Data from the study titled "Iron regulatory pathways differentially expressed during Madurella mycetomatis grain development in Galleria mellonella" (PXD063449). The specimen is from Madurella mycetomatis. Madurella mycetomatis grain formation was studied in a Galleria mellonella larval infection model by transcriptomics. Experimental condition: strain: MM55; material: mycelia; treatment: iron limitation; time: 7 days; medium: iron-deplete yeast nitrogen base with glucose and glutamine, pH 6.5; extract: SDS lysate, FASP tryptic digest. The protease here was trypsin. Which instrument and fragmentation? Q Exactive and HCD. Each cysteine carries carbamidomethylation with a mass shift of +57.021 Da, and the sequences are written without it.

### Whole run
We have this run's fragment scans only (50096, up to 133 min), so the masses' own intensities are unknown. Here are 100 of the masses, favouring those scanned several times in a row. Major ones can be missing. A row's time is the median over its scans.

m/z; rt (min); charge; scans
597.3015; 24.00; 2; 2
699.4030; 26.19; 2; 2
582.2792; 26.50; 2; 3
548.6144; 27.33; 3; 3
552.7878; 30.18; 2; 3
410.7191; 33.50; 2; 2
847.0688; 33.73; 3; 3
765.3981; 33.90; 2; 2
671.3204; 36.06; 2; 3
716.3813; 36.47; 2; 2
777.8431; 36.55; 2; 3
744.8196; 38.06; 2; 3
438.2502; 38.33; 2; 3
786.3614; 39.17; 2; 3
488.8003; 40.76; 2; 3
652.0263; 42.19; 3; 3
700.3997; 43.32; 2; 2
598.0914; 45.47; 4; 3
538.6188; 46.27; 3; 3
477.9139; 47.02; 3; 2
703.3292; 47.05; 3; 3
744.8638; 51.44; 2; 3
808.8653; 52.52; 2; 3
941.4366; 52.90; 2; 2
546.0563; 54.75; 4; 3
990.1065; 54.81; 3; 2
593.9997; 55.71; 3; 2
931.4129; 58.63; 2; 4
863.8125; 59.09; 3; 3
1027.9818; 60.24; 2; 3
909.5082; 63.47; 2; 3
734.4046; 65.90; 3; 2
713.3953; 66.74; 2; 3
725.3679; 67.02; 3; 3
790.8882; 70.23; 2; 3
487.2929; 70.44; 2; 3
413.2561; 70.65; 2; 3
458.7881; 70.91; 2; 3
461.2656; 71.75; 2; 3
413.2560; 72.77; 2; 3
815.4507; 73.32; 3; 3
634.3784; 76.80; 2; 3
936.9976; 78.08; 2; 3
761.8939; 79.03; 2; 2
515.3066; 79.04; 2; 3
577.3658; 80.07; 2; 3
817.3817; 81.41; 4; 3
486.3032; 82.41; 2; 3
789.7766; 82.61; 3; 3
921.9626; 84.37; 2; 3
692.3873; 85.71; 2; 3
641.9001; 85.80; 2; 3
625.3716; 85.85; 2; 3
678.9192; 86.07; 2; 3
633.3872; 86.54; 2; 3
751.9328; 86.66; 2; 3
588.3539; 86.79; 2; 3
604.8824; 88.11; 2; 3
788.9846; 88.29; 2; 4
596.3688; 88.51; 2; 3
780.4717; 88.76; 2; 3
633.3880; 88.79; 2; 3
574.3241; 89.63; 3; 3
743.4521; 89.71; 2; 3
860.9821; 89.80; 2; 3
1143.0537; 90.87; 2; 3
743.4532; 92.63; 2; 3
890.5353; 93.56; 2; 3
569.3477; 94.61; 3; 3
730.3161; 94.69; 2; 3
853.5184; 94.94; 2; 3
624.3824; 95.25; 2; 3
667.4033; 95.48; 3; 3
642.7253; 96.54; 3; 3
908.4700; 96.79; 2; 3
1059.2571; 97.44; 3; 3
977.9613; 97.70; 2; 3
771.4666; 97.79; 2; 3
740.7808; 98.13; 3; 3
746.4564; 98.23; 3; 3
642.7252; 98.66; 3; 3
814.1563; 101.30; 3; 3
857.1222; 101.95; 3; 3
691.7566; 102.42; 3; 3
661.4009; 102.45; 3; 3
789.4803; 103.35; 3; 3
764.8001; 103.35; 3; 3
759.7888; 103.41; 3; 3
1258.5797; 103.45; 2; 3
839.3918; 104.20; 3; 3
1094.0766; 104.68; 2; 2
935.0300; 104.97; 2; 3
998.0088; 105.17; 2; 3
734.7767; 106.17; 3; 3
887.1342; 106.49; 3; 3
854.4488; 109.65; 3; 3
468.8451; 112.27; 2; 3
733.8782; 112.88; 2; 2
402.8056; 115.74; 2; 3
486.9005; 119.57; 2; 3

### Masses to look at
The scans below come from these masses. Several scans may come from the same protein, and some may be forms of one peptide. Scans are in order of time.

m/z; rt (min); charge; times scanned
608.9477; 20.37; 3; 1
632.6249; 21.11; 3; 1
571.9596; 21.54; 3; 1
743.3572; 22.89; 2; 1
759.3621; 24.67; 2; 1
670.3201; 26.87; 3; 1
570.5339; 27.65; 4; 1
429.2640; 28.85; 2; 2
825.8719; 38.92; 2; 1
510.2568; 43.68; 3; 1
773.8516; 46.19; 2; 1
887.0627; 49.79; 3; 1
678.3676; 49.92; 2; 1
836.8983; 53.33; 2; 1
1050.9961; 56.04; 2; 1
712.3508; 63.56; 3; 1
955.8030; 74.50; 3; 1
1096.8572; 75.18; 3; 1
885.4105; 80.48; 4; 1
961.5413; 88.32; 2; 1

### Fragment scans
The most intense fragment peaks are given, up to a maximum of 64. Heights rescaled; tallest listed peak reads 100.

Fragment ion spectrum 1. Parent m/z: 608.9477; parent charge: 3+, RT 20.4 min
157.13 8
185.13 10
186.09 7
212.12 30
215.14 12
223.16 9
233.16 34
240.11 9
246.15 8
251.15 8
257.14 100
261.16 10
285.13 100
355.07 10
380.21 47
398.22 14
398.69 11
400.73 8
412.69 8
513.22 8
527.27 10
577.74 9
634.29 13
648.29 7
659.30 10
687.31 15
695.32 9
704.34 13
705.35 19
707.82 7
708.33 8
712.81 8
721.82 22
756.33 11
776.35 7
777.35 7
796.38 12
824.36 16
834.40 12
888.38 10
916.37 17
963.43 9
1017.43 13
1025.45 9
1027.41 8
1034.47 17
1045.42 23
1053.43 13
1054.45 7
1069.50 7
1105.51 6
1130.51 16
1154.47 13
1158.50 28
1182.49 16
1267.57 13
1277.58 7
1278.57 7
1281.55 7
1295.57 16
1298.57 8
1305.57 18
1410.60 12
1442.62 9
Assignment: HFIEGGDTGNREEHIN
How sure: favoured
Protein: 60S ribosomal protein L7 (MMYC01_208150, A0A175VSZ5), if the peptide is right
Fragment ions: 246.15 -> y2, 257.14 -> a2, 285.13 -> b2, 380.21 -> b3-H2O, 398.22 -> b3, 527.27 -> b4, 648.29 -> b12-H2O^2+, 712.81 -> b13-H2O^2+, 721.82 -> b13^2+, 756.33 -> b7, 1069.50 -> y9, 1281.55 -> y12-NH3, 1295.57 -> b12-H2O, 1298.57 -> y12, 1410.60 -> y13-NH3, 1442.62 -> b13

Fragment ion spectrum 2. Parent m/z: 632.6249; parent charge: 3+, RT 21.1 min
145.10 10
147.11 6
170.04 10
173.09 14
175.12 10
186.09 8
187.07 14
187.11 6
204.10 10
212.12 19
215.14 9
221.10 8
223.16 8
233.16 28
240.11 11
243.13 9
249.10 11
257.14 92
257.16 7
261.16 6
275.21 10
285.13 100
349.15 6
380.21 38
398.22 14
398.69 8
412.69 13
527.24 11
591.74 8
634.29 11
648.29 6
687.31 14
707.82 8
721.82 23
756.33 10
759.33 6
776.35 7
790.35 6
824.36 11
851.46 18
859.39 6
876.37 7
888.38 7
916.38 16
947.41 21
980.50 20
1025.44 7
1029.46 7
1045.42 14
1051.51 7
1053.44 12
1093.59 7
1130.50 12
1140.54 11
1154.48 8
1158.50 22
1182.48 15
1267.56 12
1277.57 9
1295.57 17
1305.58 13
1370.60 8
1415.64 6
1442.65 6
Assignment: HFIEGGDTGNREEHINA
How sure: probable
Protein: 60S ribosomal protein L7 (MMYC01_208150, A0A175VSZ5)
Fragment ions: 186.09 -> y2-H2O, 187.07 -> y2-NH3, 204.10 -> y2, 257.14 -> a2, 285.13 -> b2, 380.21 -> b3-H2O, 398.22 -> b3, 648.29 -> b12-H2O^2+, 721.82 -> b13^2+, 756.33 -> b7, 790.35 -> b14^2+, 1140.54 -> y10, 1295.57 -> b12-H2O

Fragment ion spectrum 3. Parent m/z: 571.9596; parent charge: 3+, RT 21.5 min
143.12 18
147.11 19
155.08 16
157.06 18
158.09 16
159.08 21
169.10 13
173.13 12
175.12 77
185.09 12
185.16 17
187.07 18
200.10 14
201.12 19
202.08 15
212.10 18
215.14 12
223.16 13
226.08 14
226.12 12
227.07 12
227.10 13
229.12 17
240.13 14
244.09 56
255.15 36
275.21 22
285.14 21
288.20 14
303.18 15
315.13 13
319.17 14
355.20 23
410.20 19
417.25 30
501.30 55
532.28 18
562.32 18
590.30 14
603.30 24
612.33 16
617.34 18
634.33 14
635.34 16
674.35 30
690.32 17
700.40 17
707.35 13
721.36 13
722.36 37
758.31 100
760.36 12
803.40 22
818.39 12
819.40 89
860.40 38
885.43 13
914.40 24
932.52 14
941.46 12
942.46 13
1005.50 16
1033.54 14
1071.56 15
Assignment: DQAVQTEELAQPEKK
How sure: probable
Protein: Calpain-D (MMYC01_201839, A0A175WDU8)
Fragment ions: 147.11 -> y1, 226.08 -> b2-H2O, 227.07 -> b2-NH3, 244.09 -> b2, 275.21 -> y2, 315.13 -> b3, 501.30 -> y4, 612.33 -> y5-NH3, 700.40 -> y6, 1071.56 -> y9

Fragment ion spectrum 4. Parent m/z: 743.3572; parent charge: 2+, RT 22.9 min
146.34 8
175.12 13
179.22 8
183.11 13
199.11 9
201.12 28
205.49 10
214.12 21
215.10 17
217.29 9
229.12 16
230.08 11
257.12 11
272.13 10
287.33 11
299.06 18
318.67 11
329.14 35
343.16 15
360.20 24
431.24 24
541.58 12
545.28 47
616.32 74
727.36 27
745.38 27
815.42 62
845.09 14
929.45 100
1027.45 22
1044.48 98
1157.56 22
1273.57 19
Assignment: GGVDLDNAQANAGGAR
How sure: secure
Protein: Calpain-D (MMYC01_201839, A0A175WDU8)
Fragment ions: 175.12 -> y1, 201.12 -> int(DL-CO), 214.12 -> b3, 215.10 -> int(VD), 229.12 -> int(DL), 230.08 -> int(DN), 257.12 -> int(ANA), 272.13 -> int(GVD), 329.14 -> b4, 360.20 -> y4, 431.24 -> y5, 545.28 -> y6, 616.32 -> y7, 727.36 -> y8-NH3, 815.42 -> y9, 929.45 -> y10, 1027.45 -> y11-NH3, 1044.48 -> y11, 1157.56 -> y12

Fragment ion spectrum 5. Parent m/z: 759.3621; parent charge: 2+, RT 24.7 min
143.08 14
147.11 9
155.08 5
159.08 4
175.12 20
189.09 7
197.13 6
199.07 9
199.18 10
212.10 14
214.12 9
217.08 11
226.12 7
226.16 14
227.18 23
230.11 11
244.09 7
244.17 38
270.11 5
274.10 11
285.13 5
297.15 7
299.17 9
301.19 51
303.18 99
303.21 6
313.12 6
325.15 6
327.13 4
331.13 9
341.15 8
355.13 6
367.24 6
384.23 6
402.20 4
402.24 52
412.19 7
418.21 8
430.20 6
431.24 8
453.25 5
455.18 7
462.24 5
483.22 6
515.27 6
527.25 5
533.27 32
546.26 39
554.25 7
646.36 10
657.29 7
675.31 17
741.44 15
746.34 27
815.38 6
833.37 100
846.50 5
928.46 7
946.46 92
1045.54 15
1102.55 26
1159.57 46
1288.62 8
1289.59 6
Assignment: AASEGGVLSAEGADGAR
How sure: secure
Protein: Delta(3,5)-Delta(2,4)-dienoyl-CoA isomerase, mitochondrial (MMYC01_209349, A0A175VSI1)
Fragment ions: 143.08 -> b2, 159.08 -> int(AS), 175.12 -> y1, 189.09 -> int(SE-CO), 199.07 -> int(SE-H2O), 212.10 -> b3-H2O, 214.12 -> int(GGV), 217.08 -> int(SE), 230.11 -> b3, 244.09 -> int(EGG), 274.10 -> int(SEG), 303.18 -> y3, 331.13 -> int(SEGG), 341.15 -> b4-H2O, 418.21 -> y4, 455.18 -> b6-H2O, 546.26 -> y6, 554.25 -> b7-H2O, 657.29 -> y7-H2O, 675.31 -> y7, 746.34 -> y8, 833.37 -> y9, 928.46 -> y10-H2O, 946.46 -> y10, 1045.54 -> y11, 1102.55 -> y12, 1159.57 -> y13, 1288.62 -> y14

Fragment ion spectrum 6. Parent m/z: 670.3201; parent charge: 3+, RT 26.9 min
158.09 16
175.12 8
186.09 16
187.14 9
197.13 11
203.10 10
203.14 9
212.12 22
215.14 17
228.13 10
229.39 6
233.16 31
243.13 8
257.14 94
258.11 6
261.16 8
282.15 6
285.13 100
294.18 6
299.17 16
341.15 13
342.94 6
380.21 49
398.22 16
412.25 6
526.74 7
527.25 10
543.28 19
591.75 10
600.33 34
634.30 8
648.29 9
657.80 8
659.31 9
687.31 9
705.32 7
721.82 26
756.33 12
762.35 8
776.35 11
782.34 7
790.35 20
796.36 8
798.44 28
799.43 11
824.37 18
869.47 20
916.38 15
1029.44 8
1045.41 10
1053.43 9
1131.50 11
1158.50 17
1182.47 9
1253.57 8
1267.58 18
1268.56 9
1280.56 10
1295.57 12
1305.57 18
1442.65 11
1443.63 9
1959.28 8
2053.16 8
Compared with scan 2, this peptide measures about 113.09 Da heavier. The peaks in common include scan 2's b2, b3, b7, b13^2+ and b14^2+.
Assignment: HFIEGGDTGNREEHINAL
How sure: probable
Protein: 60S ribosomal protein L7 (MMYC01_208150, A0A175VSZ5)
Fragment ions: 203.14 -> y2, 257.14 -> a2, 285.13 -> b2, 299.17 -> y3-H2O, 380.21 -> b3-H2O, 398.22 -> b3, 412.25 -> y4-H2O, 527.25 -> b4, 648.29 -> b12-H2O^2+, 721.82 -> b13^2+, 756.33 -> b7, 790.35 -> b14^2+, 1295.57 -> b12-H2O, 1442.65 -> b13

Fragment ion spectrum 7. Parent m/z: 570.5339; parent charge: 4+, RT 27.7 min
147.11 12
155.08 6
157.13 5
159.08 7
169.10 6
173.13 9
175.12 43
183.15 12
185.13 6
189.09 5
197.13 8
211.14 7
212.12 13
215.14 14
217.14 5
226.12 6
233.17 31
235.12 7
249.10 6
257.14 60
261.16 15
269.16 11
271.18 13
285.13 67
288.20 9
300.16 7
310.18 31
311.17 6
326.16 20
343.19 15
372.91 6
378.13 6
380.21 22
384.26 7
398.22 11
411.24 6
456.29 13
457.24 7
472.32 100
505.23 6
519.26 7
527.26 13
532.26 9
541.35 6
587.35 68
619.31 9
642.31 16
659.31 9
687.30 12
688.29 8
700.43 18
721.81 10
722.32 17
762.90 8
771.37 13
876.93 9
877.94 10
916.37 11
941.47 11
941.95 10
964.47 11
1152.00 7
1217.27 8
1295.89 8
Relative to scan 6, the neutral mass is about 270.17 Da heavier. Shared peaks include scan 6's b2, b3, b4 and b13^2+.
Assignment: HFIEGGDTGNREEHIN[Deamidated]ALIR
How sure: probable
Protein: 60S ribosomal protein L7 (MMYC01_208150, A0A175VSZ5)
Fragment ions: 157.13 -> int(AL-CO), 159.08 -> int(TG), 175.12 -> y1, 185.13 -> int(AL), 233.17 -> int(FI-CO), 257.14 -> a2, 261.16 -> int(FI), 271.18 -> y2-NH3, 285.13 -> b2, 288.20 -> y2, 300.16 -> int(IEG), 380.21 -> b3-H2O, 384.26 -> y3-NH3, 398.22 -> b3, 472.32 -> y4, 527.26 -> b4, 587.35 -> y5, 700.43 -> y6, 721.81 -> b13^2+, 876.93 -> y16^2+

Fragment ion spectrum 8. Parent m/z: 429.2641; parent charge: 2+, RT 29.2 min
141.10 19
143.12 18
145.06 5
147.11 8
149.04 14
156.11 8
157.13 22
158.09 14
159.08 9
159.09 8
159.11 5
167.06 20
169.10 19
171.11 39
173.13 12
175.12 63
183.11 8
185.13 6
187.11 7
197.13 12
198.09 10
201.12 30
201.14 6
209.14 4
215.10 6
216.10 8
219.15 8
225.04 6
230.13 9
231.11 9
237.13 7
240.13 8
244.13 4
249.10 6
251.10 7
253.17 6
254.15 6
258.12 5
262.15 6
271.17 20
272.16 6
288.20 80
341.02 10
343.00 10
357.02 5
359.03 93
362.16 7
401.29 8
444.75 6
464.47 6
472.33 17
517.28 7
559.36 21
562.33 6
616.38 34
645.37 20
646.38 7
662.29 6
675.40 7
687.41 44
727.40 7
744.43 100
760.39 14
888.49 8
Assignment: LGAGSALLR
How sure: secure
Protein: Puromycin N-acetyltransferase (MMYC01_203510, A0A175W829)
Fragment ions: 143.12 -> a2, 145.06 -> int(GS), 157.13 -> int(AL-CO), 158.09 -> y1-NH3, 159.08 -> int(SA), 171.11 -> b2, 175.12 -> y1, 185.13 -> int(AL), 198.09 -> int(AGS-H2O), 216.10 -> int(AGS), 254.15 -> int(SAL-H2O), 271.17 -> y2-NH3, 272.16 -> int(SAL), 288.20 -> y2, 401.29 -> y3, 472.33 -> y4, 559.36 -> y5, 616.38 -> y6, 687.41 -> y7, 727.40 -> y8-NH3, 744.43 -> y8

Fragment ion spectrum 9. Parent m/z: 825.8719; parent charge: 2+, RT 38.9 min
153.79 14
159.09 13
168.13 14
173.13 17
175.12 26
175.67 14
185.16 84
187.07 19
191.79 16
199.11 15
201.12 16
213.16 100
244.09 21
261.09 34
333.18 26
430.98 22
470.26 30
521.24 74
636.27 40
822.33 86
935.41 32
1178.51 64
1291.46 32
Assignment: IVMEGGELGEDGMGEK
How sure: probable
Protein: Calpain-D (MMYC01_201839, A0A175WDU8)
Fragment ions: 185.16 -> a2, 187.07 -> int(EG), 213.16 -> b2, 244.09 -> int(EGG), 261.09 -> int(ME), 333.18 -> y3, 521.24 -> y5, 636.27 -> y6, 822.33 -> y8, 935.41 -> y9, 1178.51 -> y12

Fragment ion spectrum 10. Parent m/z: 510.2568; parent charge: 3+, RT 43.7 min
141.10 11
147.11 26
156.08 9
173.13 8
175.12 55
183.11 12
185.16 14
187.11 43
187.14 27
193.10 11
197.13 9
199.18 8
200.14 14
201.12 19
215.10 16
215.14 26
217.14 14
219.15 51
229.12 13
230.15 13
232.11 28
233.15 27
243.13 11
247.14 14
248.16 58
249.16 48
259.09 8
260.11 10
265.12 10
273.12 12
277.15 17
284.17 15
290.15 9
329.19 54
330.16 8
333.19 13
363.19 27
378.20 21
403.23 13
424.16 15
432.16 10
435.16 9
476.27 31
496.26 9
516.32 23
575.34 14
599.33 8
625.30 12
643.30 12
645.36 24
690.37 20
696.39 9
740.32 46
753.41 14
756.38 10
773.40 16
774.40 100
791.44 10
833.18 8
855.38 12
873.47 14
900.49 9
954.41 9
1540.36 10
Assignment: KFGYEDVDVLDTK
How sure: secure
Protein: Puromycin N-acetyltransferase (MMYC01_203510, A0A175W829)
Fragment ions: 147.11 -> y1, 230.15 -> y2-H2O, 248.16 -> y2, 330.16 -> int(LDT), 333.19 -> b3, 363.19 -> y3, 476.27 -> y4, 496.26 -> b4, 575.34 -> y5, 625.30 -> b5, 690.37 -> y6, 740.32 -> b6, 954.41 -> b8
Probably mixed in: FVEELIDR (2+), giving 175.12 -> y1, 247.14 -> b2, 290.15 -> y2, 403.23 -> y3, 516.32 -> y4, 645.36 -> y5, 774.40 -> y6, 873.47 -> y7

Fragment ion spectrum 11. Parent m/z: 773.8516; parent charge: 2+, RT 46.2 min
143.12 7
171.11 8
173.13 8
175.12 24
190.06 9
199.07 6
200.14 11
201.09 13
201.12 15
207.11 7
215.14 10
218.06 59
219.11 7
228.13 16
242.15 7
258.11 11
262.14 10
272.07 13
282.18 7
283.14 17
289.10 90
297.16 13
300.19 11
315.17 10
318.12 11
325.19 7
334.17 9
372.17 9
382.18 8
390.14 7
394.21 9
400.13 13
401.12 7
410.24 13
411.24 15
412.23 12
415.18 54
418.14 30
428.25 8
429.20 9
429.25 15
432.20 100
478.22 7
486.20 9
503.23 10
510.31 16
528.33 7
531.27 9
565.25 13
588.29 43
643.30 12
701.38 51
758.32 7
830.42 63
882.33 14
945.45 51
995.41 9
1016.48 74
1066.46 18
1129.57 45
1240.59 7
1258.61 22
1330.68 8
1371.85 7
Assignment: CGAELADELGVPCR
How sure: secure
Protein: Puromycin N-acetyltransferase (MMYC01_203510, A0A175W829)
Fragment ions: 143.12 -> int(LG-CO), 171.11 -> int(LG), 175.12 -> y1, 190.06 -> a2, 201.09 -> int(AE), 218.06 -> b2, 258.11 -> int(GAE), 289.10 -> b3, 318.12 -> y2-NH3, 390.14 -> a4, 400.13 -> b4-H2O, 415.18 -> y3-NH3, 418.14 -> b4, 429.20 -> int(ELAD), 432.20 -> y3, 531.27 -> y4, 588.29 -> y5, 701.38 -> y6, 830.42 -> y7, 945.45 -> y8, 1016.48 -> y9, 1129.57 -> y10, 1240.59 -> y11-H2O, 1258.61 -> y11

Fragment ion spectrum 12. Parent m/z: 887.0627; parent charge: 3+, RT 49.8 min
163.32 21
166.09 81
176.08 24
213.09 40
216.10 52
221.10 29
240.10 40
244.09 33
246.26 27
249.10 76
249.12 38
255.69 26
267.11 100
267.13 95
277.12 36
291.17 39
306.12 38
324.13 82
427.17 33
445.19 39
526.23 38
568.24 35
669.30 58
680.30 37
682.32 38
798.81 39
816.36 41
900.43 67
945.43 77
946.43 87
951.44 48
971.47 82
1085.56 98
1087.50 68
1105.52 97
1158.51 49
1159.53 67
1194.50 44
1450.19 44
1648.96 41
Assignment: unassigned

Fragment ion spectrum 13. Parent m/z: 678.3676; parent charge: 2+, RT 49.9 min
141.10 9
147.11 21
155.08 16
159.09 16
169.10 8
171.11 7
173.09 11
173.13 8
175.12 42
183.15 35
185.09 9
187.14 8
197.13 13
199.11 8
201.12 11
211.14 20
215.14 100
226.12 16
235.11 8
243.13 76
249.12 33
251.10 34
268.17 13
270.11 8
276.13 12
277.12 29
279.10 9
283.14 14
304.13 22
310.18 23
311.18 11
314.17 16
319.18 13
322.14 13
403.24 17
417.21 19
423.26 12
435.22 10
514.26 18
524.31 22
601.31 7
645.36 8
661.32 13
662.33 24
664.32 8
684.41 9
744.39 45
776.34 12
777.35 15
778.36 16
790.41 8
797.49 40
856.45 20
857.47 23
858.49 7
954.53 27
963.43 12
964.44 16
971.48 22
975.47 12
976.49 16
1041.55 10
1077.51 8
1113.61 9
Assignment: LEASPIGYTLYK picked at isotope +1
How sure: secure
Protein: Puromycin N-acetyltransferase (MMYC01_203510, A0A175W829)
Fragment ions: 147.11 -> y1, 215.14 -> a2, 243.13 -> b2, 268.17 -> int(PIG), 304.13 -> int(GYT-H2O), 310.18 -> y2, 314.17 -> b3, 322.14 -> int(GYT), 423.26 -> y3, 435.22 -> int(IGYT), 524.31 -> y4, 645.36 -> int(PIGYTL), 744.39 -> y6, 857.47 -> y7, 954.53 -> y8, 1041.55 -> y9

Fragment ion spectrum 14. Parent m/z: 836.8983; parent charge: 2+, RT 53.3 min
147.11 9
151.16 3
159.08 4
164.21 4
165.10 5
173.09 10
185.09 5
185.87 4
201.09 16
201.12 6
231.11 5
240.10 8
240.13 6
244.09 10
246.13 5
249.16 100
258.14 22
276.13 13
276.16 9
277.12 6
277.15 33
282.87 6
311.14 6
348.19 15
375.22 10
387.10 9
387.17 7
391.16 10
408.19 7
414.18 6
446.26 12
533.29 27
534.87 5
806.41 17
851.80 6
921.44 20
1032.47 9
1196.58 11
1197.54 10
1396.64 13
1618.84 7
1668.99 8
Assignment: YIAEFQDCISAVEK
How sure: secure
Protein: Delta(3,5)-Delta(2,4)-dienoyl-CoA isomerase, mitochondrial (MMYC01_209349, A0A175VSI1)
Fragment ions: 147.11 -> y1, 159.08 -> int(SA), 173.09 -> int(AE-CO), 201.09 -> int(AE), 201.12 -> int(IS), 244.09 -> int(QD), 249.16 -> a2, 258.14 -> y2-H2O, 276.13 -> int(FQ), 276.16 -> y2, 277.15 -> b2, 348.19 -> b3, 375.22 -> y3, 391.16 -> int(FQD), 446.26 -> y4, 533.29 -> y5, 806.41 -> y7, 921.44 -> y8, 1032.47 -> y9-NH3, 1196.58 -> y10, 1396.64 -> y12

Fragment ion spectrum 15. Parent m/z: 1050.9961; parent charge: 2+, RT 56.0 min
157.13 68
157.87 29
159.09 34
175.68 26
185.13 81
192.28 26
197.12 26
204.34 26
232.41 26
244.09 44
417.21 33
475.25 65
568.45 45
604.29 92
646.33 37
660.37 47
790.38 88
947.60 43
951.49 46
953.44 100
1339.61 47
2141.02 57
Assignment: AIYSVNEGNSLYWEDNVK
How sure: probable
Protein: Fructose-1,6-bisphosphatase (MMYC01_206769, A0A175VVY7)
Fragment ions: 157.13 -> a2, 159.09 -> W immonium, 185.13 -> b2, 244.09 -> int(NE), 417.21 -> b4-H2O, 475.25 -> y4, 604.29 -> y5, 790.38 -> y6, 953.44 -> y7

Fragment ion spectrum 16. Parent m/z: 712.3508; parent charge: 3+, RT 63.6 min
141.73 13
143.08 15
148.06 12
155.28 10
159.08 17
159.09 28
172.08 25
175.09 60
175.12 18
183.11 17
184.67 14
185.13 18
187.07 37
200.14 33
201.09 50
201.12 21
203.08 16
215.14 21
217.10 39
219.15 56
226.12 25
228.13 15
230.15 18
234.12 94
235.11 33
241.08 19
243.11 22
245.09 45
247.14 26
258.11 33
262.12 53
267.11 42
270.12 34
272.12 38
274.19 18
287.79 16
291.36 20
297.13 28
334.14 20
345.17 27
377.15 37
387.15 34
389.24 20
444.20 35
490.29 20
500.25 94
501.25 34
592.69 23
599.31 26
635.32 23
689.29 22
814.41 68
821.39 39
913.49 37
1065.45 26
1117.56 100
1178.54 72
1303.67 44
Assignment: NFDAAEALSVGFVSQVHESK
How sure: probable
Protein: Delta(3,5)-Delta(2,4)-dienoyl-CoA isomerase, mitochondrial (MMYC01_209349, A0A175VSI1)
Fragment ions: 234.12 -> a2, 245.09 -> b2-NH3, 258.11 -> int(DAA), 262.12 -> b2, 272.12 -> int(AAE), 334.14 -> int(FDA), 345.17 -> y3-H2O, 377.15 -> b3, 387.15 -> int(DAAE), 500.25 -> y4, 599.31 -> y5, 814.41 -> y7, 913.49 -> y8, 1117.56 -> y10, 1303.67 -> y12

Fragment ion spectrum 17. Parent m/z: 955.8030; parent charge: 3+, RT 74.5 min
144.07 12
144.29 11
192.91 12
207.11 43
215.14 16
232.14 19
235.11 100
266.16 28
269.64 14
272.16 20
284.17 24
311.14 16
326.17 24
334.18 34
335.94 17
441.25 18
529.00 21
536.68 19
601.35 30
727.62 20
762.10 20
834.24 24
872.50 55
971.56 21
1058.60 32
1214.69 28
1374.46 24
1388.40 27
Assignment: YAVACDPIDGSSNLDAGVSVGTIFGIHK picked at isotope +2
How sure: probable
Protein: Fructose-1,6-bisphosphatase (MMYC01_206769, A0A175VVY7)
Fragment ions: 207.11 -> a2, 215.14 -> int(TI), 235.11 -> b2, 266.16 -> y2-H2O, 272.16 -> int(GTI), 284.17 -> y2, 326.17 -> int(DPI), 334.18 -> b3, 601.35 -> y5, 872.50 -> y8, 971.56 -> y9, 1058.60 -> y10, 1214.69 -> y12

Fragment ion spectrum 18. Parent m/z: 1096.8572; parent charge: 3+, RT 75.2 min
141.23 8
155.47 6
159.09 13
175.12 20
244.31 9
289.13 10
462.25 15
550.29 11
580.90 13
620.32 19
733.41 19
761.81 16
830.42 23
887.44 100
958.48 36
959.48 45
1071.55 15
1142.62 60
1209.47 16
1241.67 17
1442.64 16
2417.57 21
Assignment: VTETWGVANTDGSNWGANNAVALAGPAAEGVMR picked at isotope +2
How sure: favoured
Protein: Puromycin N-acetyltransferase (MMYC01_203510, A0A175W829), if the peptide is right
Fragment ions: 159.09 -> W immonium, 175.12 -> y1, 289.13 -> y2-NH3, 462.25 -> y4, 830.42 -> y8, 887.44 -> y9, 958.48 -> b9, 959.48 -> b9 13C, 1071.55 -> y11, 1241.67 -> y13

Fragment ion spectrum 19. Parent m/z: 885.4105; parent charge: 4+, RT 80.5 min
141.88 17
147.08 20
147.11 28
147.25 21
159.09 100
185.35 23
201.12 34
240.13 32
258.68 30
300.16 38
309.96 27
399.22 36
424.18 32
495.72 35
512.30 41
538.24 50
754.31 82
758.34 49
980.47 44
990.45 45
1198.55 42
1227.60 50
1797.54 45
Assignment: not identified

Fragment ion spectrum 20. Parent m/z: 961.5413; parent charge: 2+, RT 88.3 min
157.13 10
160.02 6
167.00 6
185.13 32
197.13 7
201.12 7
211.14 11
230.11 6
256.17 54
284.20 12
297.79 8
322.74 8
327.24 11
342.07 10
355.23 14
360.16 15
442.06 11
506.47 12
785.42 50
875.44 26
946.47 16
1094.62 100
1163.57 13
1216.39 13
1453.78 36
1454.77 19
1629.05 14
Assignment: ALAVLPFDPVLPPTISDR picked at isotope +1
How sure: probable
Protein: Calpain-D (MMYC01_201839, A0A175WDU8)
Fragment ions: 157.13 -> a2, 185.13 -> b2, 197.13 -> int(PV), 201.12 -> int(IS), 211.14 -> int(LP), 256.17 -> b3, 284.20 -> int(LAV), 327.24 -> a4, 355.23 -> b4, 360.16 -> y3-NH3, 785.42 -> y7, 1094.62 -> y10, 1453.78 -> y13

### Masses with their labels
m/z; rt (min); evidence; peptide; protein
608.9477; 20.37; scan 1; HFIEGGDTGNREEHIN (uncertain); 60S ribosomal protein L7 (A0A175VSZ5), if the peptide is right
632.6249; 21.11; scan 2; HFIEGGDTGNREEHINA; 60S ribosomal protein L7 (A0A175VSZ5)
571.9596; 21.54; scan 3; DQAVQTEELAQPEKK; Calpain-D (A0A175WDU8)
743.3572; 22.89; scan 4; GGVDLDNAQANAGGAR; Calpain-D (A0A175WDU8)
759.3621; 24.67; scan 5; AASEGGVLSAEGADGAR; Delta(3,5)-Delta(2,4)-dienoyl-CoA isomerase, mitochondrial (A0A175VSI1)
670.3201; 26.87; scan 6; HFIEGGDTGNREEHINAL; 60S ribosomal protein L7 (A0A175VSZ5)
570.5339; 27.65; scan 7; HFIEGGDTGNREEHIN[Deamidated]ALIR; 60S ribosomal protein L7 (A0A175VSZ5)
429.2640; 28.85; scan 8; LGAGSALLR; Puromycin N-acetyltransferase (A0A175W829)
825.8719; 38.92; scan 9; IVMEGGELGEDGMGEK; Calpain-D (A0A175WDU8)
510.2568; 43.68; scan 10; KFGYEDVDVLDTK; Puromycin N-acetyltransferase (A0A175W829)
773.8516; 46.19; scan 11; CGAELADELGVPCR; Puromycin N-acetyltransferase (A0A175W829)
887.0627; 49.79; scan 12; unlabelled; -
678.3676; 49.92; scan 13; LEASPIGYTLYK picked at isotope +1; Puromycin N-acetyltransferase (A0A175W829)
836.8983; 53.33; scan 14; YIAEFQDCISAVEK; Delta(3,5)-Delta(2,4)-dienoyl-CoA isomerase, mitochondrial (A0A175VSI1)
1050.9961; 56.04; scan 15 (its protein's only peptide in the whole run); AIYSVNEGNSLYWEDNVK; Fructose-1,6-bisphosphatase (A0A175VVY7) (rests on one peptide)
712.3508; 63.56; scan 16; NFDAAEALSVGFVSQVHESK; Delta(3,5)-Delta(2,4)-dienoyl-CoA isomerase, mitochondrial (A0A175VSI1)
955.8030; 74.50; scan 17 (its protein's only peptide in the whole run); YAVACDPIDGSSNLDAGVSVGTIFGIHK picked at isotope +2; Fructose-1,6-bisphosphatase (A0A175VVY7) (rests on one peptide)
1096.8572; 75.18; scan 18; VTETWGVANTDGSNWGANNAVALAGPAAEGVMR picked at isotope +2 (uncertain); Puromycin N-acetyltransferase (A0A175W829), if the peptide is right
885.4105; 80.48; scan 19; unlabelled; -
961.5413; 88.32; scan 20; ALAVLPFDPVLPPTISDR picked at isotope +1; Calpain-D (A0A175WDU8)

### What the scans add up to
- Scans 2, 6 and 7: 3 peptides of 60S ribosomal protein L7 (MMYC01_208150, A0A175VSZ5). These scans cover residues 234-253 of its 256 residues. Scan 1 may belong here too.
- Scans 3, 4, 9 and 20: 4 peptides of Calpain-D (MMYC01_201839, A0A175WDU8). These scans cover residues 62-79, 673-687 and 989-1020 of its 1108 residues.
- Scans 5, 14 and 16: 3 peptides of Delta(3,5)-Delta(2,4)-dienoyl-CoA isomerase, mitochondrial (MMYC01_209349, A0A175VSI1). These scans cover residues 81-97, 105-118 and 191-210 of its 285 residues.
- Scans 8, 10, 11 and 13: 4 peptides of Puromycin N-acetyltransferase (MMYC01_203510, A0A175W829). These scans cover residues 170-217 of its 263 residues. Scan 18 may belong here too.
- Scans 15 and 17: 2 peptides of Fructose-1,6-bisphosphatase (MMYC01_206769, A0A175VVY7). These scans cover residues 122-149 and 217-234 of its 343 residues.